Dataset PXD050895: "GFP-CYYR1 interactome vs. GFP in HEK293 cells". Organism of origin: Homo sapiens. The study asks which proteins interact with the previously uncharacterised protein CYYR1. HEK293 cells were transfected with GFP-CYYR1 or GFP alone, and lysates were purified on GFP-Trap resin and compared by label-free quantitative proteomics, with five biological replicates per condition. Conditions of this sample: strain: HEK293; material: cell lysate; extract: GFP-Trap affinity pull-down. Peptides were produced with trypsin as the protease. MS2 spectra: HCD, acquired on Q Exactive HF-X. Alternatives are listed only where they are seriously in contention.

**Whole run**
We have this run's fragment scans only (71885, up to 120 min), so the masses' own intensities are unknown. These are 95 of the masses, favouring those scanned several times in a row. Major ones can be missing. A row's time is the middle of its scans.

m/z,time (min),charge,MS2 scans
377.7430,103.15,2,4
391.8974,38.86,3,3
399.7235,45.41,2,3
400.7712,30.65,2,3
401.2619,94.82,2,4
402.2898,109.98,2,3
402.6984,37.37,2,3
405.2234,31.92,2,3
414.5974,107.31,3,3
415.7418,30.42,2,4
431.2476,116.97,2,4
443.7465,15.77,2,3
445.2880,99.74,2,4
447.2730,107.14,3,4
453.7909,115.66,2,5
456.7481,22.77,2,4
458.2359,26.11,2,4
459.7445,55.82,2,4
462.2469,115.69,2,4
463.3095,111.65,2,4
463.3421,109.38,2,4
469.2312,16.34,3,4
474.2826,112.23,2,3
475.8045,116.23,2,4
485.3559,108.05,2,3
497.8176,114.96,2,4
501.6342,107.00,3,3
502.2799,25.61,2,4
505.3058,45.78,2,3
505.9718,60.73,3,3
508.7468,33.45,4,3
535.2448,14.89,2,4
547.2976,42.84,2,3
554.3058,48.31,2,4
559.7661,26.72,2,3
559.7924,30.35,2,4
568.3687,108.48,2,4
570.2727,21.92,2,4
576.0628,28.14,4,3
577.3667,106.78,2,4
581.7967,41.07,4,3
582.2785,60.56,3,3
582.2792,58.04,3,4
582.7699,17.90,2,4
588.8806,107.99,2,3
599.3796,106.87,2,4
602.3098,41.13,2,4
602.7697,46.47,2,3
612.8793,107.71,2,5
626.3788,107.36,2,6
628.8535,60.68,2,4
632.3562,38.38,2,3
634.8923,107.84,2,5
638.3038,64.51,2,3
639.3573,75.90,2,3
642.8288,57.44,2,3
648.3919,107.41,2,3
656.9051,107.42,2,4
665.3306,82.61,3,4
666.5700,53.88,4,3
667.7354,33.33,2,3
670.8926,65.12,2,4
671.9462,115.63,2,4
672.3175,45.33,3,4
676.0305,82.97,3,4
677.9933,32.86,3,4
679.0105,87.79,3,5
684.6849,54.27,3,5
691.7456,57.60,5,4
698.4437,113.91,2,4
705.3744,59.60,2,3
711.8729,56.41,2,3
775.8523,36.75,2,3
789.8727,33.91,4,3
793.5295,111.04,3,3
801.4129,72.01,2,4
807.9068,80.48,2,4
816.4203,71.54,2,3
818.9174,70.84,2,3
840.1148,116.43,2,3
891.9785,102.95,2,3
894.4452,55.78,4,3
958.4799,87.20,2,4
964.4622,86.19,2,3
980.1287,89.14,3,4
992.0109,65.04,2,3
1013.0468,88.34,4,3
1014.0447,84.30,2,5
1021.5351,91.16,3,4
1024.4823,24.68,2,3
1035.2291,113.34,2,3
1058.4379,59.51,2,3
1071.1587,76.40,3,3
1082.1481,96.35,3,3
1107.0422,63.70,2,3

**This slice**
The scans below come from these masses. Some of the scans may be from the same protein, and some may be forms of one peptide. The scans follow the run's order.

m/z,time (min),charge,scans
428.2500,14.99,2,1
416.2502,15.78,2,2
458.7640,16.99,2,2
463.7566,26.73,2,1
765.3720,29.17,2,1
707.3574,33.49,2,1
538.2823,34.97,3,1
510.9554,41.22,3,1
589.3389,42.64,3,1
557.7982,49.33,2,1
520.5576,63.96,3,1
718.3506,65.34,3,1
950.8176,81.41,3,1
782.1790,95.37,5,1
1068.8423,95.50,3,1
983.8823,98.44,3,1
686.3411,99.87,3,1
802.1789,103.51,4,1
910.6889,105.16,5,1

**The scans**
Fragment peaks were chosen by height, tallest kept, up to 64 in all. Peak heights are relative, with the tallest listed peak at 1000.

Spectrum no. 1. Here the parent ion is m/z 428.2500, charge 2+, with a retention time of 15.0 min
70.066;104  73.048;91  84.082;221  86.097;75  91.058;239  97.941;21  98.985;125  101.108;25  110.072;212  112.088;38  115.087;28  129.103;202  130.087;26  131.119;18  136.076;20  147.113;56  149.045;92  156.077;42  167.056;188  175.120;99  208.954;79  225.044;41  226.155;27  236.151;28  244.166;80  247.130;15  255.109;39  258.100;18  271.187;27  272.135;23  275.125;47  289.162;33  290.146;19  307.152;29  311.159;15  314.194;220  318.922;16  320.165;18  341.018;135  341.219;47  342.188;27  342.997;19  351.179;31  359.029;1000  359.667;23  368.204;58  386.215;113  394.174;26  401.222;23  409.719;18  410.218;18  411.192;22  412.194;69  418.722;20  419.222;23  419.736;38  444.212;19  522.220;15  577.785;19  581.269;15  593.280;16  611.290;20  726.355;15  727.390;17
Leading candidate: KEKEPPK
Chance of being right: 90%
Peak labels: 84.082 imm. K-NH3 | 129.103 y1-H2O+ | 70.066 imm. P | 244.166 y2+ | 147.113 y1+ | 341.219 y3+ | 419.736 parent-NH3++ | 226.155 y2-H2O+ | 130.087 y1-NH3+ | 101.108 a1+ | 727.390 y6+

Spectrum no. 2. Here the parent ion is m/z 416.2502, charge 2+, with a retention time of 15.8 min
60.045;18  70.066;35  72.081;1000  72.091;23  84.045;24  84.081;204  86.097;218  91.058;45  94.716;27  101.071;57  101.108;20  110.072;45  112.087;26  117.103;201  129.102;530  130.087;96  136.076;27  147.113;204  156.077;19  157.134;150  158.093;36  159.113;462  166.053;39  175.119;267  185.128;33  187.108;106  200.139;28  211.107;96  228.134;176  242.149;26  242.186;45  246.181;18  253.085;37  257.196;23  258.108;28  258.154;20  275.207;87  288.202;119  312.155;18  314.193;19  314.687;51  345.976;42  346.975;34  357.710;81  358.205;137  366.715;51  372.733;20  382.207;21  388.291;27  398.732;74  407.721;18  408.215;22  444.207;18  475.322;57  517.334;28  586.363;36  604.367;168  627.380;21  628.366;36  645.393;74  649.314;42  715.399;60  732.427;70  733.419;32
Leading candidate: VQESLKK
Chance of being right: 99%
Peak labels: 72.081 imm. V | 129.102 y1-H2O+ | 86.097 imm. L/I | 84.081 imm. K-NH3 | 147.113 y1+ | 228.134 b2+ | 604.367 y5+ | 358.205 y6-NH3++ | 211.107 b2-NH3+ | 130.087 y1-NH3+ | 275.207 y2+ | 357.710 y6-H2O++ | 732.427 y6+ | 715.399 y6-NH3+ | 101.071 imm. Q | 475.322 y4+ | 366.715 y6++ | 242.186 int LK | 258.108 int QE | 200.139 a2+ | 388.291 y3+ | 84.045 imm. E-H2O | 257.196 y2-H2O+ | 101.108 imm. K | 444.207 b4+ | 60.045 imm. S

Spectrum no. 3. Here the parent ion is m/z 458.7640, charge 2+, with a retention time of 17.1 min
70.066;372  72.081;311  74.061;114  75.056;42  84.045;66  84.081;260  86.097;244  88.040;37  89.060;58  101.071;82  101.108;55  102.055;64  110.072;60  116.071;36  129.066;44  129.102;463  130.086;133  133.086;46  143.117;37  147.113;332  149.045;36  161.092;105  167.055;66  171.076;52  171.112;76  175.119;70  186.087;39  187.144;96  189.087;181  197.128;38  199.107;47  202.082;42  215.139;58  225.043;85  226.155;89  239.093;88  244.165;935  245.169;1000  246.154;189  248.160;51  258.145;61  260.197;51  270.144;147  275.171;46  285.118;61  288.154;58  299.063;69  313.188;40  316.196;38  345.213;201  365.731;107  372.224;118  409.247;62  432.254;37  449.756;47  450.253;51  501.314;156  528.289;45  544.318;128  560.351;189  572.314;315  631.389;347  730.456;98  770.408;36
Leading candidate: SQSLRPTK
Chance of being right: 75%
Peak labels: 129.102 y1-H2O+ | 70.066 imm. P | 147.113 y1+ | 572.314 b5+ | 84.081 imm. K-NH3 | 86.097 imm. L/I | 345.213 y3+ | 501.314 y4+ | 130.086 y1-NH3+ | 544.318 a5+ | 74.061 imm. T | 101.071 imm. Q | 84.045 imm. Q-NH3 | 285.118 b3-H2O+ | 101.108 imm. K | 450.253 parent-NH3++ | 248.160 y2+ | 449.756 parent-H2O++ | 770.408 b7+

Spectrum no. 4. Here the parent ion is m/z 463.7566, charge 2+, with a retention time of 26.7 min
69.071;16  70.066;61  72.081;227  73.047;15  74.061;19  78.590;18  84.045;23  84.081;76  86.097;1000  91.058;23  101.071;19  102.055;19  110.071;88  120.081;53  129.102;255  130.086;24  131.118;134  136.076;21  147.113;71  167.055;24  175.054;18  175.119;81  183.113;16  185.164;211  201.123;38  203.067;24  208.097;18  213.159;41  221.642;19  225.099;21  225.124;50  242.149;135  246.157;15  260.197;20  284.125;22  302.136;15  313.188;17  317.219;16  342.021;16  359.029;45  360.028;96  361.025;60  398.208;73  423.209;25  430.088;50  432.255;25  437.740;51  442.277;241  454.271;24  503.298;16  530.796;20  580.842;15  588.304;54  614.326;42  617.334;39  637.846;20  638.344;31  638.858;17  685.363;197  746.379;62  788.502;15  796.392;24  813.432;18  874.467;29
Leading candidate: IQAGDPVAR
Chance of being right: 99%
Peak labels: 86.097 imm. L/I | 442.277 y4+ | 72.081 imm. V | 685.363 y7+ | 242.149 b2+ | 175.119 y1+ | 398.208 y8-H2O++ | 70.066 imm. P | 225.124 b2-NH3+ | 614.326 y6+ | 796.392 y8-NH3+ | 84.045 imm. Q-NH3 | 101.071 imm. Q | 221.642 y4++ | 813.432 y8+ | 313.188 b3+ | 246.157 y2+

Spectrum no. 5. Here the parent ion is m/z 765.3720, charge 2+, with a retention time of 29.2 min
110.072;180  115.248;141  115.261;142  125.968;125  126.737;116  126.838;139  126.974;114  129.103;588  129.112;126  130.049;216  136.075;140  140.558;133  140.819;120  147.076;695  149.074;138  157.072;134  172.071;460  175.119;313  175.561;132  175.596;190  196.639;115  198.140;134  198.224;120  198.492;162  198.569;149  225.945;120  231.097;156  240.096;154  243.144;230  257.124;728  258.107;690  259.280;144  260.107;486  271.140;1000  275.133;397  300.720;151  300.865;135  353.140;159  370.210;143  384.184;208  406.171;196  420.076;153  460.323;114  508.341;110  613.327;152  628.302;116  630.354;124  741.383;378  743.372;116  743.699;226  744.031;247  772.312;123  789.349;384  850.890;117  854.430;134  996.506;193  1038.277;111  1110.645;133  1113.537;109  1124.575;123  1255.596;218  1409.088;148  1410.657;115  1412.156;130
Leading candidate: NGVVKDQPSAQMQQ
Chance of being right: 99%
Peak labels: 271.140 b3+ | 257.124 y2-H2O+ | 147.076 y1+ | 258.107 y2-NH3+ | 260.107 int QM | 172.071 b2+ | 275.133 y2+ | 789.349 y7+ | 741.383 b7+ | 243.144 a3+ | 1255.596 b12+ | 130.049 y1-NH3+ | 384.184 int QPSA | 406.171 y3+ | 996.506 b10+ | 613.327 b6+ | 370.210 b4+ | 772.312 y7-NH3+ | 1124.575 b11+ | 628.302 b12++

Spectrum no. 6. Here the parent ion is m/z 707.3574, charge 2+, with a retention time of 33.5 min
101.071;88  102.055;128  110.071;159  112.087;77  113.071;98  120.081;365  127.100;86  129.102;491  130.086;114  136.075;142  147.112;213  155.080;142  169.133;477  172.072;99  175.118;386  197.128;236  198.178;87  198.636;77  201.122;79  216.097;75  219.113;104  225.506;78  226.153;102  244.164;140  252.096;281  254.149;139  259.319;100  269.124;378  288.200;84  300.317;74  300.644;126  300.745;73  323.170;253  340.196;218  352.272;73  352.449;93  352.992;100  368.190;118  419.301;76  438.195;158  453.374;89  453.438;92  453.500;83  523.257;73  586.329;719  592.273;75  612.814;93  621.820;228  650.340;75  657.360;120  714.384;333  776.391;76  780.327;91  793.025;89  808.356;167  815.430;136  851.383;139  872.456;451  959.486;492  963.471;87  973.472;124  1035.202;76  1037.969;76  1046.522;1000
Leading candidate: NGPVSSGTGAPGSLGR
Chance of being right: 99%
Peak labels: 1046.522 y12+ | 586.329 y6+ | 959.486 y11+ | 169.133 int PV-CO | 872.456 y10+ | 175.118 y1+ | 269.124 b3+ | 714.384 y8+ | 252.096 b3-NH3+ | 197.128 int PV | 621.820 y14++ | 340.196 a4+ | 438.195 b5-NH3+ | 155.080 int GP | 254.149 int GPV | 815.430 y9+ | 657.360 y7+ | 368.190 b4+ | 172.072 b2+ | 612.814 y14-H2O++ | 201.122 int SL | 112.087 imm. R-NH3 | 650.340 y15++ | 216.097 int GTG

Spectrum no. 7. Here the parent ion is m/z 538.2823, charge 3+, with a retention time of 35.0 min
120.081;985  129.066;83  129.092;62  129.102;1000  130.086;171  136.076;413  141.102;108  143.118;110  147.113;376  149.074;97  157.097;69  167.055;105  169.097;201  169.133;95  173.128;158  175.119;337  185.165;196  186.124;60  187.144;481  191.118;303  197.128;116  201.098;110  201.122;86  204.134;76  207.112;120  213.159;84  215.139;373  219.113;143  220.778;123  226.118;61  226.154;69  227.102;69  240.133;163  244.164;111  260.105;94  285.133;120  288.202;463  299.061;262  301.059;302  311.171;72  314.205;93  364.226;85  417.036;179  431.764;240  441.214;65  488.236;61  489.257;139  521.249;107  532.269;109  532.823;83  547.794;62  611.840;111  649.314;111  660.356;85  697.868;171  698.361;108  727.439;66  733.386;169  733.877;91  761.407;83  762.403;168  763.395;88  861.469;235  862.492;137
Leading candidate: FAGDKGYLTKEDLR
Chance of being right: 99%
Peak labels: 120.081 imm. F | 288.202 y2+ | 136.076 imm. Y | 175.119 y1+ | 191.118 a2+ | 697.868 y12++ | 733.386 y13++ | 219.113 b2+ | 489.257 y13+++ | 611.840 y10++ | 532.269 y4+ | 660.356 y5+ | 761.407 y6+ | 547.794 y9++

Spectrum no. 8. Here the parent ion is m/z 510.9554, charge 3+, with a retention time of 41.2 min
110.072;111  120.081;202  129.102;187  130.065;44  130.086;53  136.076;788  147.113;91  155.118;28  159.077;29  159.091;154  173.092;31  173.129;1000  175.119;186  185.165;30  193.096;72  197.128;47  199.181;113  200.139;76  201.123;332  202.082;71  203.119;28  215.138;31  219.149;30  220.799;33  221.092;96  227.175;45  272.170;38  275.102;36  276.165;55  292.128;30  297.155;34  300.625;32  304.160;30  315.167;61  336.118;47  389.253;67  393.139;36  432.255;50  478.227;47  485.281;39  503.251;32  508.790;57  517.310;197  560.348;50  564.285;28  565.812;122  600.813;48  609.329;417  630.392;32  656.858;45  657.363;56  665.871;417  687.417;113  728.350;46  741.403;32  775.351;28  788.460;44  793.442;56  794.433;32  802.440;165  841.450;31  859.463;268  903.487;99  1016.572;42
Leading candidate: SLLSNLDEVKKER
Chance of being right: 99%
Peak labels: 173.129 a2+ | 609.329 y10++ | 665.871 y11++ | 201.123 b2+ | 175.119 y1+ | 565.812 y9++ | 199.181 int LL-CO | 903.487 y7+ | 202.082 int SN | 315.167 int LSN | 508.790 y8++ | 657.363 y11-NH3++ | 432.255 y3+ | 560.348 y4+ | 600.813 y10-NH3++ | 656.858 y11-H2O++ | 227.175 int LL | 788.460 y6+ | 1016.572 y8+ | 272.170 y4-NH3++ | 297.155 int LSN-H2O | 304.160 y2+
Likely interfering peptide: YGDGIQLTR, charge 2, m/z 511.77; its peaks: 221.092 b2+ | 276.165 y2+ | 336.118 b3+ | 389.253 y3+ | 393.139 b4+ | 517.310 y4+ | 630.392 y5+ | 687.417 y6+ | 802.440 y7+ | 859.463 y8+

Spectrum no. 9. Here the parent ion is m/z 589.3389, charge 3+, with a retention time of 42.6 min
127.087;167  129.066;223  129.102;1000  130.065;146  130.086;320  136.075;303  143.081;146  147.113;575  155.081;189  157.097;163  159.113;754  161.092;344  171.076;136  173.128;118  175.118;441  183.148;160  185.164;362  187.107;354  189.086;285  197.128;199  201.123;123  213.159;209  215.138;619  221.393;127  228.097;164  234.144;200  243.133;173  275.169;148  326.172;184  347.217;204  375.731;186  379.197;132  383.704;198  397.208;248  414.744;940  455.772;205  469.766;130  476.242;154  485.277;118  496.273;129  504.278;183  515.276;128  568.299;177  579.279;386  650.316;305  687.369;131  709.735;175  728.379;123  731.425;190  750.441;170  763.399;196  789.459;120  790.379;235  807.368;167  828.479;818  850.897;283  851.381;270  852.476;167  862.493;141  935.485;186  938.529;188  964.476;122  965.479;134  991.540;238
Leading candidate: TSGPEKKPIPGIDVLSK
Chance of being right: 90%
Peak labels: 129.102 y1-H2O+ | 414.744 y8++ | 828.479 y8+ | 215.138 y4-NH3++ | 147.113 y1+ | 161.092 a2+ | 130.086 y1-NH3+ | 189.086 b2+ | 234.144 y2+ | 731.425 y7+ | 938.529 b9+ | 228.097 b3-H2O+ | 171.076 b2-H2O+ | 469.766 b9++ | 789.459 y15++

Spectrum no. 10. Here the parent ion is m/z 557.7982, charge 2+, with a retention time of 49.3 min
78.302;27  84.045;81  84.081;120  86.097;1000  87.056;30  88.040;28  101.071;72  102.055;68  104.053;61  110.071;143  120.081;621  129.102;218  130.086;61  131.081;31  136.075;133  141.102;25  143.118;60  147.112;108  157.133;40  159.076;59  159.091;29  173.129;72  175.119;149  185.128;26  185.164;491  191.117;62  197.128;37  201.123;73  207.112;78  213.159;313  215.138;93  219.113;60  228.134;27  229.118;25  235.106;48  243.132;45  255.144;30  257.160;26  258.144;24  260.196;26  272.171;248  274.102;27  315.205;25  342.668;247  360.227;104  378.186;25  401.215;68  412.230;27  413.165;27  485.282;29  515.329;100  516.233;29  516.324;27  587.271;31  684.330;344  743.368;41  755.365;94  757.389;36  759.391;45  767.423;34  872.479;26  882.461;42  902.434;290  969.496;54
Leading candidate: LVFAPADEPR
Chance of being right: 99%
Peak labels: 86.097 imm. L/I | 120.081 imm. F | 185.164 a2+ | 684.330 y6+ | 213.159 b2+ | 902.434 y8+ | 272.171 y2+ | 342.668 y6++ | 175.119 y1+ | 360.227 b3+ | 755.365 y7+ | 84.045 imm. E-H2O | 102.055 imm. E | 401.215 y3+ | 191.117 int FA-CO | 219.113 int FA | 587.271 y5+ | 255.144 y2-NH3+ | 88.040 imm. D | 413.165 int PADE | 378.186 y7++

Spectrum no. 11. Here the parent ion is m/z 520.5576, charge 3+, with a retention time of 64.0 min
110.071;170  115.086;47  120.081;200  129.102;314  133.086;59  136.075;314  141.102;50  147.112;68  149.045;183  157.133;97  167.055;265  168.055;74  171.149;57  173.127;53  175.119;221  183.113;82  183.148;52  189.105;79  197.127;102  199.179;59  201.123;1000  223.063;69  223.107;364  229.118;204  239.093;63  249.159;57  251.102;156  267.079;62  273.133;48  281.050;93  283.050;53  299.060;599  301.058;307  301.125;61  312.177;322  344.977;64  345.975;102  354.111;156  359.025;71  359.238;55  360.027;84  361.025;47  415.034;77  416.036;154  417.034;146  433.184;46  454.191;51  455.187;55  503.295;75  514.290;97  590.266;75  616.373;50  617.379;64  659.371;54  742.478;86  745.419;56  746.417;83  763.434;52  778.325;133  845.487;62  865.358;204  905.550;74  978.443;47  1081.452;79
Leading candidate: DLSYCLSGMYDHR
Chance of being right: 99%
Peak labels: 201.123 a2+ | 312.177 y2+ | 136.075 imm. Y | 175.119 y1+ | 865.358 y7+ | 229.118 b2+ | 110.071 imm. H | 354.111 int SYC | 778.325 y6+ | 1081.452 y9+ | 590.266 y4+ | 978.443 y8+ | 433.184 y7++

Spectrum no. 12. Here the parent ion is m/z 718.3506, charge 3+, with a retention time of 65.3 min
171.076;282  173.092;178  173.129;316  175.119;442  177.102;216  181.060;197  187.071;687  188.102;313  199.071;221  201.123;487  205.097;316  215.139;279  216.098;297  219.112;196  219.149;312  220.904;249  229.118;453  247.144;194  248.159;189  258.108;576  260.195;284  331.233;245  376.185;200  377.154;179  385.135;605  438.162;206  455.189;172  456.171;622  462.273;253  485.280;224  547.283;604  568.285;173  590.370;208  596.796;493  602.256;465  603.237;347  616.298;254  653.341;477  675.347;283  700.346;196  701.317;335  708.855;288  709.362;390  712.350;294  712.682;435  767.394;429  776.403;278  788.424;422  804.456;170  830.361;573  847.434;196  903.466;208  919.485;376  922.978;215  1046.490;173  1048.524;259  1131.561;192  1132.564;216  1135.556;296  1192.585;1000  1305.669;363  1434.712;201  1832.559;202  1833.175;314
Leading candidate: QSGEAFVELGSEDDVKMALK
Chance of being right: 99%
Peak labels: 1192.585 y11+ | 187.071 int GE | 456.171 b5-NH3+ | 385.135 b4-NH3+ | 258.108 int GEA | 830.361 b8-H2O+ | 596.796 y11++ | 201.123 int VE-CO | 653.341 y12++ | 602.256 b6-H2O+ | 229.118 int VE | 712.682 parent-NH3+++ | 767.394 y14++ | 709.362 y13-H2O++ iso1 | 919.485 y8+ | 1305.669 y12+ | 603.237 b6-NH3+ | 701.317 b7-H2O+ | 188.102 a2+ | 219.149 int FV-CO | 216.098 b2+ | 1135.556 y10+ | 712.350 parent-H2O+++ | 708.855 y13-H2O++ | 260.195 y2+ | 1048.524 y9+ | 462.273 y4+ | 331.233 y3+ | 199.071 b2-NH3+ | 590.370 y5+ | 1434.712 y13+ | 376.185 int FVE | 219.112 int AF | 247.144 int FV | 568.285 y10++ | 455.189 b5-H2O+ | 804.456 y7+

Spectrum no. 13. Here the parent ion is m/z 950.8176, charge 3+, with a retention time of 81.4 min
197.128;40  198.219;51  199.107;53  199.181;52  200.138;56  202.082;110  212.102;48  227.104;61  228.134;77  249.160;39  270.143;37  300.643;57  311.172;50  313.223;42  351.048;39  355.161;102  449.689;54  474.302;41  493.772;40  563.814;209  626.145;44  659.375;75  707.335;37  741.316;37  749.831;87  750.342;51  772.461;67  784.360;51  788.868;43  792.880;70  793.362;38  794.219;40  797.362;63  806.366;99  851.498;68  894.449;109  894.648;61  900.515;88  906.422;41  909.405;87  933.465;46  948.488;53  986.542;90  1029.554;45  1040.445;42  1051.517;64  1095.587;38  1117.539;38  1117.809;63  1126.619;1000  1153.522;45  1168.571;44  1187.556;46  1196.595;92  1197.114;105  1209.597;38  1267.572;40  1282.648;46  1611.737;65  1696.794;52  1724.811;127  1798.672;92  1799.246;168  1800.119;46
Leading candidate: NSSGLGFSFSREDNLIPEQINASIVR
Chance of being right: 90%
Peak labels: 1126.619 y10+ | 563.814 y10++ | 1724.811 b16+ | 202.082 b2+ | 355.161 int PEQ | 806.366 b15++ | 1196.595 y21++ | 900.515 y8+ | 749.831 b14++ | 228.134 int NL | 659.375 y6+ | 772.461 y7+ | 1611.737 b15+ | 797.362 b15-H2O++ | 227.104 int PE | 200.138 int NL-CO | 199.107 int PE-CO | 750.342 b8+ | 1029.554 y9+ | 474.302 y4+ | 741.316 b14-NH3++

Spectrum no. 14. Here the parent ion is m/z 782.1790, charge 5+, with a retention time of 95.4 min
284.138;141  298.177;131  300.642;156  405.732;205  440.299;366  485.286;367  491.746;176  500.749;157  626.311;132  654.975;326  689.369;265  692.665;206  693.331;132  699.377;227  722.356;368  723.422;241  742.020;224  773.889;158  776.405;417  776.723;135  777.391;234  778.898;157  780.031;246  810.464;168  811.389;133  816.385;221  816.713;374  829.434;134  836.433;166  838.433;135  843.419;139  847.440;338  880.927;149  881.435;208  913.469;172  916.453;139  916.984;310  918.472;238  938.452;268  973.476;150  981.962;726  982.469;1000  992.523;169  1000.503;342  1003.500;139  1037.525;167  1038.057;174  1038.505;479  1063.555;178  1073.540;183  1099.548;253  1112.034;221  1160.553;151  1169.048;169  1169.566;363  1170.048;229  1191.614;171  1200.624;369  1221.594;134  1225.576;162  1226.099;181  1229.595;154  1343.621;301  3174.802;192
Leading candidate: LRGLPWSCSVEDVQNFLSDCTIHDGAAGVHFIYTR
Chance of being right: 99%
Peak labels: 982.469 b9-H2O+ | 981.962 y18++ | 1038.505 y19++ | 722.356 y13++ | 440.299 b4+ | 1000.503 b9+ | 654.975 y18+++ | 1343.621 b12+ | 938.452 y17++ | 1099.548 b10+ | 723.422 b6+ | 918.472 y7-NH3+ | 699.377 y5+ | 1112.034 y20++ | 881.435 y16++ iso1 | 692.665 y19+++ | 405.732 b7++ | 1063.555 y9+ | 491.746 b9-H2O++ | 913.469 b8+ | 1191.614 y11+ | 992.523 y8+ | 1169.048 y21++ | 810.464 b7+ | 836.433 y6+ | 500.749 b9++ | 778.898 y14++ | 1160.553 y21-NH3++ | 880.927 y16++ | 284.138 int PW | 916.453 b16++ | 829.434 y15++

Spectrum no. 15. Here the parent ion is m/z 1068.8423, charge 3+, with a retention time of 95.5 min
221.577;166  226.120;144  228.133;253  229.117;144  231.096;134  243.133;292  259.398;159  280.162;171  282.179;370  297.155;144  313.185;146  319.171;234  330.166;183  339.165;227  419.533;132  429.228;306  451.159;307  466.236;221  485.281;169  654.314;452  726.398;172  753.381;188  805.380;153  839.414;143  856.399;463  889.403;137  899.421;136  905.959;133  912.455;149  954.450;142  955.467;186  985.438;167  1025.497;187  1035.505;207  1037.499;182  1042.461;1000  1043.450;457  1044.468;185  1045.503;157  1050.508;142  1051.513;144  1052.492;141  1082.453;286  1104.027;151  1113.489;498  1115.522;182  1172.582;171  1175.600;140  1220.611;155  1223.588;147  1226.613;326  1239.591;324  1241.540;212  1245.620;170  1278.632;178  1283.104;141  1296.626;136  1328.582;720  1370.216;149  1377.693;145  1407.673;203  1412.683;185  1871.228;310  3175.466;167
Leading candidate: VSLEPSIMYNVTELNSVSQAGECVSTFGSR
Chance of being right: 90%
Peak labels: 1042.461 y10+ | 1328.582 y13+ | 1113.489 y11+ | 856.399 y8+ | 654.314 y6+ | 282.179 b3-H2O+ | 429.228 b4+ | 319.171 y3+ | 466.236 y4+ | 1241.540 y12+ | 753.381 y7+ | 330.166 int SLE | 726.398 b7+ | 985.438 y9+ | 839.414 b8-H2O+ | 1296.626 y24++

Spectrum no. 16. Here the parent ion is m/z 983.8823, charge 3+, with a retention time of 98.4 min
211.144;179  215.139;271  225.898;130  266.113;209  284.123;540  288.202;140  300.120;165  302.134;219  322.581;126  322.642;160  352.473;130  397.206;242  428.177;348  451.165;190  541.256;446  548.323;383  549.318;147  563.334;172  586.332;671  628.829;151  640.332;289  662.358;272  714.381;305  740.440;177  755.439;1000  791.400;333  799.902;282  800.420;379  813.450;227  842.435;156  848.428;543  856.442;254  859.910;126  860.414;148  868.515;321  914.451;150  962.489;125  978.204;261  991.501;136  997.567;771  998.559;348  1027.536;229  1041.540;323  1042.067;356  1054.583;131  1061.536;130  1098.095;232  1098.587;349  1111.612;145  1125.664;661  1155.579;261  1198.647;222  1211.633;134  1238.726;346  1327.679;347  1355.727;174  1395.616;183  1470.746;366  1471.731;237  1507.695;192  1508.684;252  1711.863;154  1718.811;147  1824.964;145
Leading candidate: SRSVIEQGGIQTVDQLIKELPELLQR
Chance of being right: 90%
Peak labels: 755.439 y6+ | 997.567 y8+ | 1125.664 y9+ | 800.420 b7+ | 1470.746 b14+ | 1098.587 b20++ iso1 | 1238.726 y10+ | 791.400 b15-NH3++ | 1041.540 b19++ | 868.515 y7+ | 799.902 b15++ | 978.204 parent-NH3+++ | 1155.579 b11+ | 856.442 b16++ | 1098.095 b20++ | 1027.536 b10+ | 740.440 y12++ | 1355.727 b13+ | 563.334 y9++ | 1711.863 b16+ | 628.829 b12++ | 914.451 b9+ | 1824.964 b17+

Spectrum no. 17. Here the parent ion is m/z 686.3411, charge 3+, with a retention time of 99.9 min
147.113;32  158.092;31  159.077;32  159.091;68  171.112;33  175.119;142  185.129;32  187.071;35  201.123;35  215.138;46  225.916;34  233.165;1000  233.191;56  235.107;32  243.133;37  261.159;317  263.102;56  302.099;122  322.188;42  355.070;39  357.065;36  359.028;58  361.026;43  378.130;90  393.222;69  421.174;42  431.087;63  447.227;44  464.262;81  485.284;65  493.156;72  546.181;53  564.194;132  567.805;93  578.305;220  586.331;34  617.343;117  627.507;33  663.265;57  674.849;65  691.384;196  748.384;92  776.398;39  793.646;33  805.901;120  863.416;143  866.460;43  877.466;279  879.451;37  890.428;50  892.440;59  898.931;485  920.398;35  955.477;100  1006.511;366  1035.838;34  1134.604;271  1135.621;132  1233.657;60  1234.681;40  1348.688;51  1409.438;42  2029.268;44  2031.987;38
Leading candidate: FLADDFDVKEWINAAFR
Chance of being right: 99%
Peak labels: 233.165 a2+ | 898.931 y15++ | 1006.511 y8+ | 261.159 b2+ | 877.466 y7+ | 1134.604 y9+ | 578.305 y5+ | 691.384 y6+ | 863.416 y14++ | 175.119 y1+ | 302.099 int ADD | 805.901 y13++ | 617.343 y10++ | 955.477 y16++ | 567.805 y9++ | 748.384 y12++ | 378.130 int DDF | 464.262 y4+ | 493.156 int DDFD | 393.222 y3+ | 159.091 imm. W | 674.849 y11++ | 1233.657 y10+ | 263.102 int DF | 1348.688 y11+ | 890.428 y15-NH3++ | 447.227 b4+ | 322.188 y2+ | 187.071 int AD | 185.129 int LA | 159.077 int AD-CO | 235.107 int DF-CO | 158.092 y1-NH3+

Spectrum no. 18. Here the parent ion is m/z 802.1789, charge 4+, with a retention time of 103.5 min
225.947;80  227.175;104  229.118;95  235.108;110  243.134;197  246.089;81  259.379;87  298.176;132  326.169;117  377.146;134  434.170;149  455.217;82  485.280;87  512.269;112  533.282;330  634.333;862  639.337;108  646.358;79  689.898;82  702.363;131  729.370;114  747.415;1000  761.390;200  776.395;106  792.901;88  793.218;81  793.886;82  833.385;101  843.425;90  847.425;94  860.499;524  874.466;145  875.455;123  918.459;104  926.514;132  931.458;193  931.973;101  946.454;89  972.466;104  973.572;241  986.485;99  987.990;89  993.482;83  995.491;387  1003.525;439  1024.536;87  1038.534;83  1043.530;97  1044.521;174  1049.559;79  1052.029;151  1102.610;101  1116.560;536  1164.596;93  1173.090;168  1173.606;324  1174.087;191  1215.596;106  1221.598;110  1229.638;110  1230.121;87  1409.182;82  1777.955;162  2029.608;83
Leading candidate: TTLKEEVNELQYRQEQLELLITNLMR as its M+1 isotope
Chance of being right: 90%
Peak labels: 747.415 y6+ | 634.333 y5+ | 1116.560 b18++ | 860.499 y7+ | 995.491 b16++ | 533.282 y4+ | 973.572 y8+ | 243.134 int EL | 931.458 b15++ | 1044.521 b9+ | 1173.090 b19++ | 1052.029 b17++ | 298.176 b3-H2O+ | 702.363 b6+ | 1229.638 b20++ | 227.175 int LL | 1102.610 y9+ | 986.485 b16-H2O++ | 1043.530 b17-NH3++ | 229.118 int EV | 1164.596 b19-NH3++ | 1024.536 y16++

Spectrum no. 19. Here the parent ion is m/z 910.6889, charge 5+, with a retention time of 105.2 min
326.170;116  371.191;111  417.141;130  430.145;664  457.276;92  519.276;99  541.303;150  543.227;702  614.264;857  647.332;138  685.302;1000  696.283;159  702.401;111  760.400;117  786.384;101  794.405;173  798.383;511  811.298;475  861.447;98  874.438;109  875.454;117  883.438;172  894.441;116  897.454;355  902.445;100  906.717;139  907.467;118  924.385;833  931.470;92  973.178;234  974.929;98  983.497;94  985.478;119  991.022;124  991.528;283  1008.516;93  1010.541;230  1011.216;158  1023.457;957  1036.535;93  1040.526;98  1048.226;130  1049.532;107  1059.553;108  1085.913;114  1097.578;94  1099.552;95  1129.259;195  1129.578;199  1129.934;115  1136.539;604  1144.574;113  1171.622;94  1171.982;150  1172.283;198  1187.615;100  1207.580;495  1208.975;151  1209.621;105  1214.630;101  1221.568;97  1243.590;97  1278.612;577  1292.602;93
Leading candidate: YILEQFLQQELLINITEHELVPEHVVMTKEEVTELLAR as its M+2 isotope
Chance of being right: 70%
Peak labels: 991.528 y17++ iso1 | 1010.541 b25+++ | 794.405 b6+ | 647.332 b5+ | 1048.226 y27+++ | 991.022 y17++ | 907.467 b7+ | 1085.913 y28+++ | 702.401 y6+ | 1059.553 y9+ | 519.276 b4+ | 1171.622 y30+++

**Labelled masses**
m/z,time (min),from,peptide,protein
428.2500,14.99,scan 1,KEKEPPK,ABCF1 (or a close relative)
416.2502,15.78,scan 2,VQESLKK,PDCD6IP (or a close relative)
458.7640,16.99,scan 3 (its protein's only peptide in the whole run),SQSLRPTK (uncertain),"SEMA4B, if the peptide is right (rests on one peptide)"
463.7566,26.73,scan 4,IQAGDPVAR,POLR2E
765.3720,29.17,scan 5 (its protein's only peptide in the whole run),NGVVKDQPSAQMQQ,MAPK9 (or a close relative) (rests on one peptide)
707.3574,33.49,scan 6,NGPVSSGTGAPGSLGR,GPRIN1
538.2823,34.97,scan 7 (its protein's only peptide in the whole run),FAGDKGYLTKEDLR,S100A10 (rests on one peptide)
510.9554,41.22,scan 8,SLLSNLDEVKKER,PDCD6IP
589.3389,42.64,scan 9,TSGPEKKPIPGIDVLSK,PTPN13
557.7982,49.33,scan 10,LVFAPADEPR,SAPCD2
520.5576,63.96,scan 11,DLSYCLSGMYDHR,HNRNPF
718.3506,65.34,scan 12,QSGEAFVELGSEDDVKMALK,HNRNPF
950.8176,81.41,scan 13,NSSGLGFSFSREDNLIPEQINASIVR,PTPN13
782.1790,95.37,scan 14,LRGLPWSCSVEDVQNFLSDCTIHDGAAGVHFIYTR,HNRNPF
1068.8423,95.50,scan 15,VSLEPSIMYNVTELNSVSQAGECVSTFGSR,TRAPPC13
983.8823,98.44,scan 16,SRSVIEQGGIQTVDQLIKELPELLQR,PDCD6IP
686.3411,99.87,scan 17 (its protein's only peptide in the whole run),FLADDFDVKEWINAAFR,COG7 (rests on one peptide)
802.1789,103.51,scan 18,TTLKEEVNELQYRQEQLELLITNLMR as its M+1 isotope,SPDL1
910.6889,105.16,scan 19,YILEQFLQQELLINITEHELVPEHVVMTKEEVTELLAR as its M+2 isotope (uncertain),"POLR2E, if the peptide is right"

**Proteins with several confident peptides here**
- Scans 2, 8 and 16: 3 peptides of Programmed cell death 6-interacting protein (PDCD6IP, Q8WUM4). These scans cover residues 421-446, 554-566 and 615-621 of its 868 residues. 1 of the peptides could also come from a close relative.
- Scans 9 and 13: 2 peptides of Tyrosine-protein phosphatase non-receptor type 13 (PTPN13, Q12923). These scans cover residues 279-295 and 1507-1532 of its 2485 residues.
- Scans 11, 12 and 14: 3 peptides of Heterogeneous nuclear ribonucleoprotein F (HNRNPF, P52597). These scans cover residues 15-49, 53-72 and 263-275 of its 415 residues.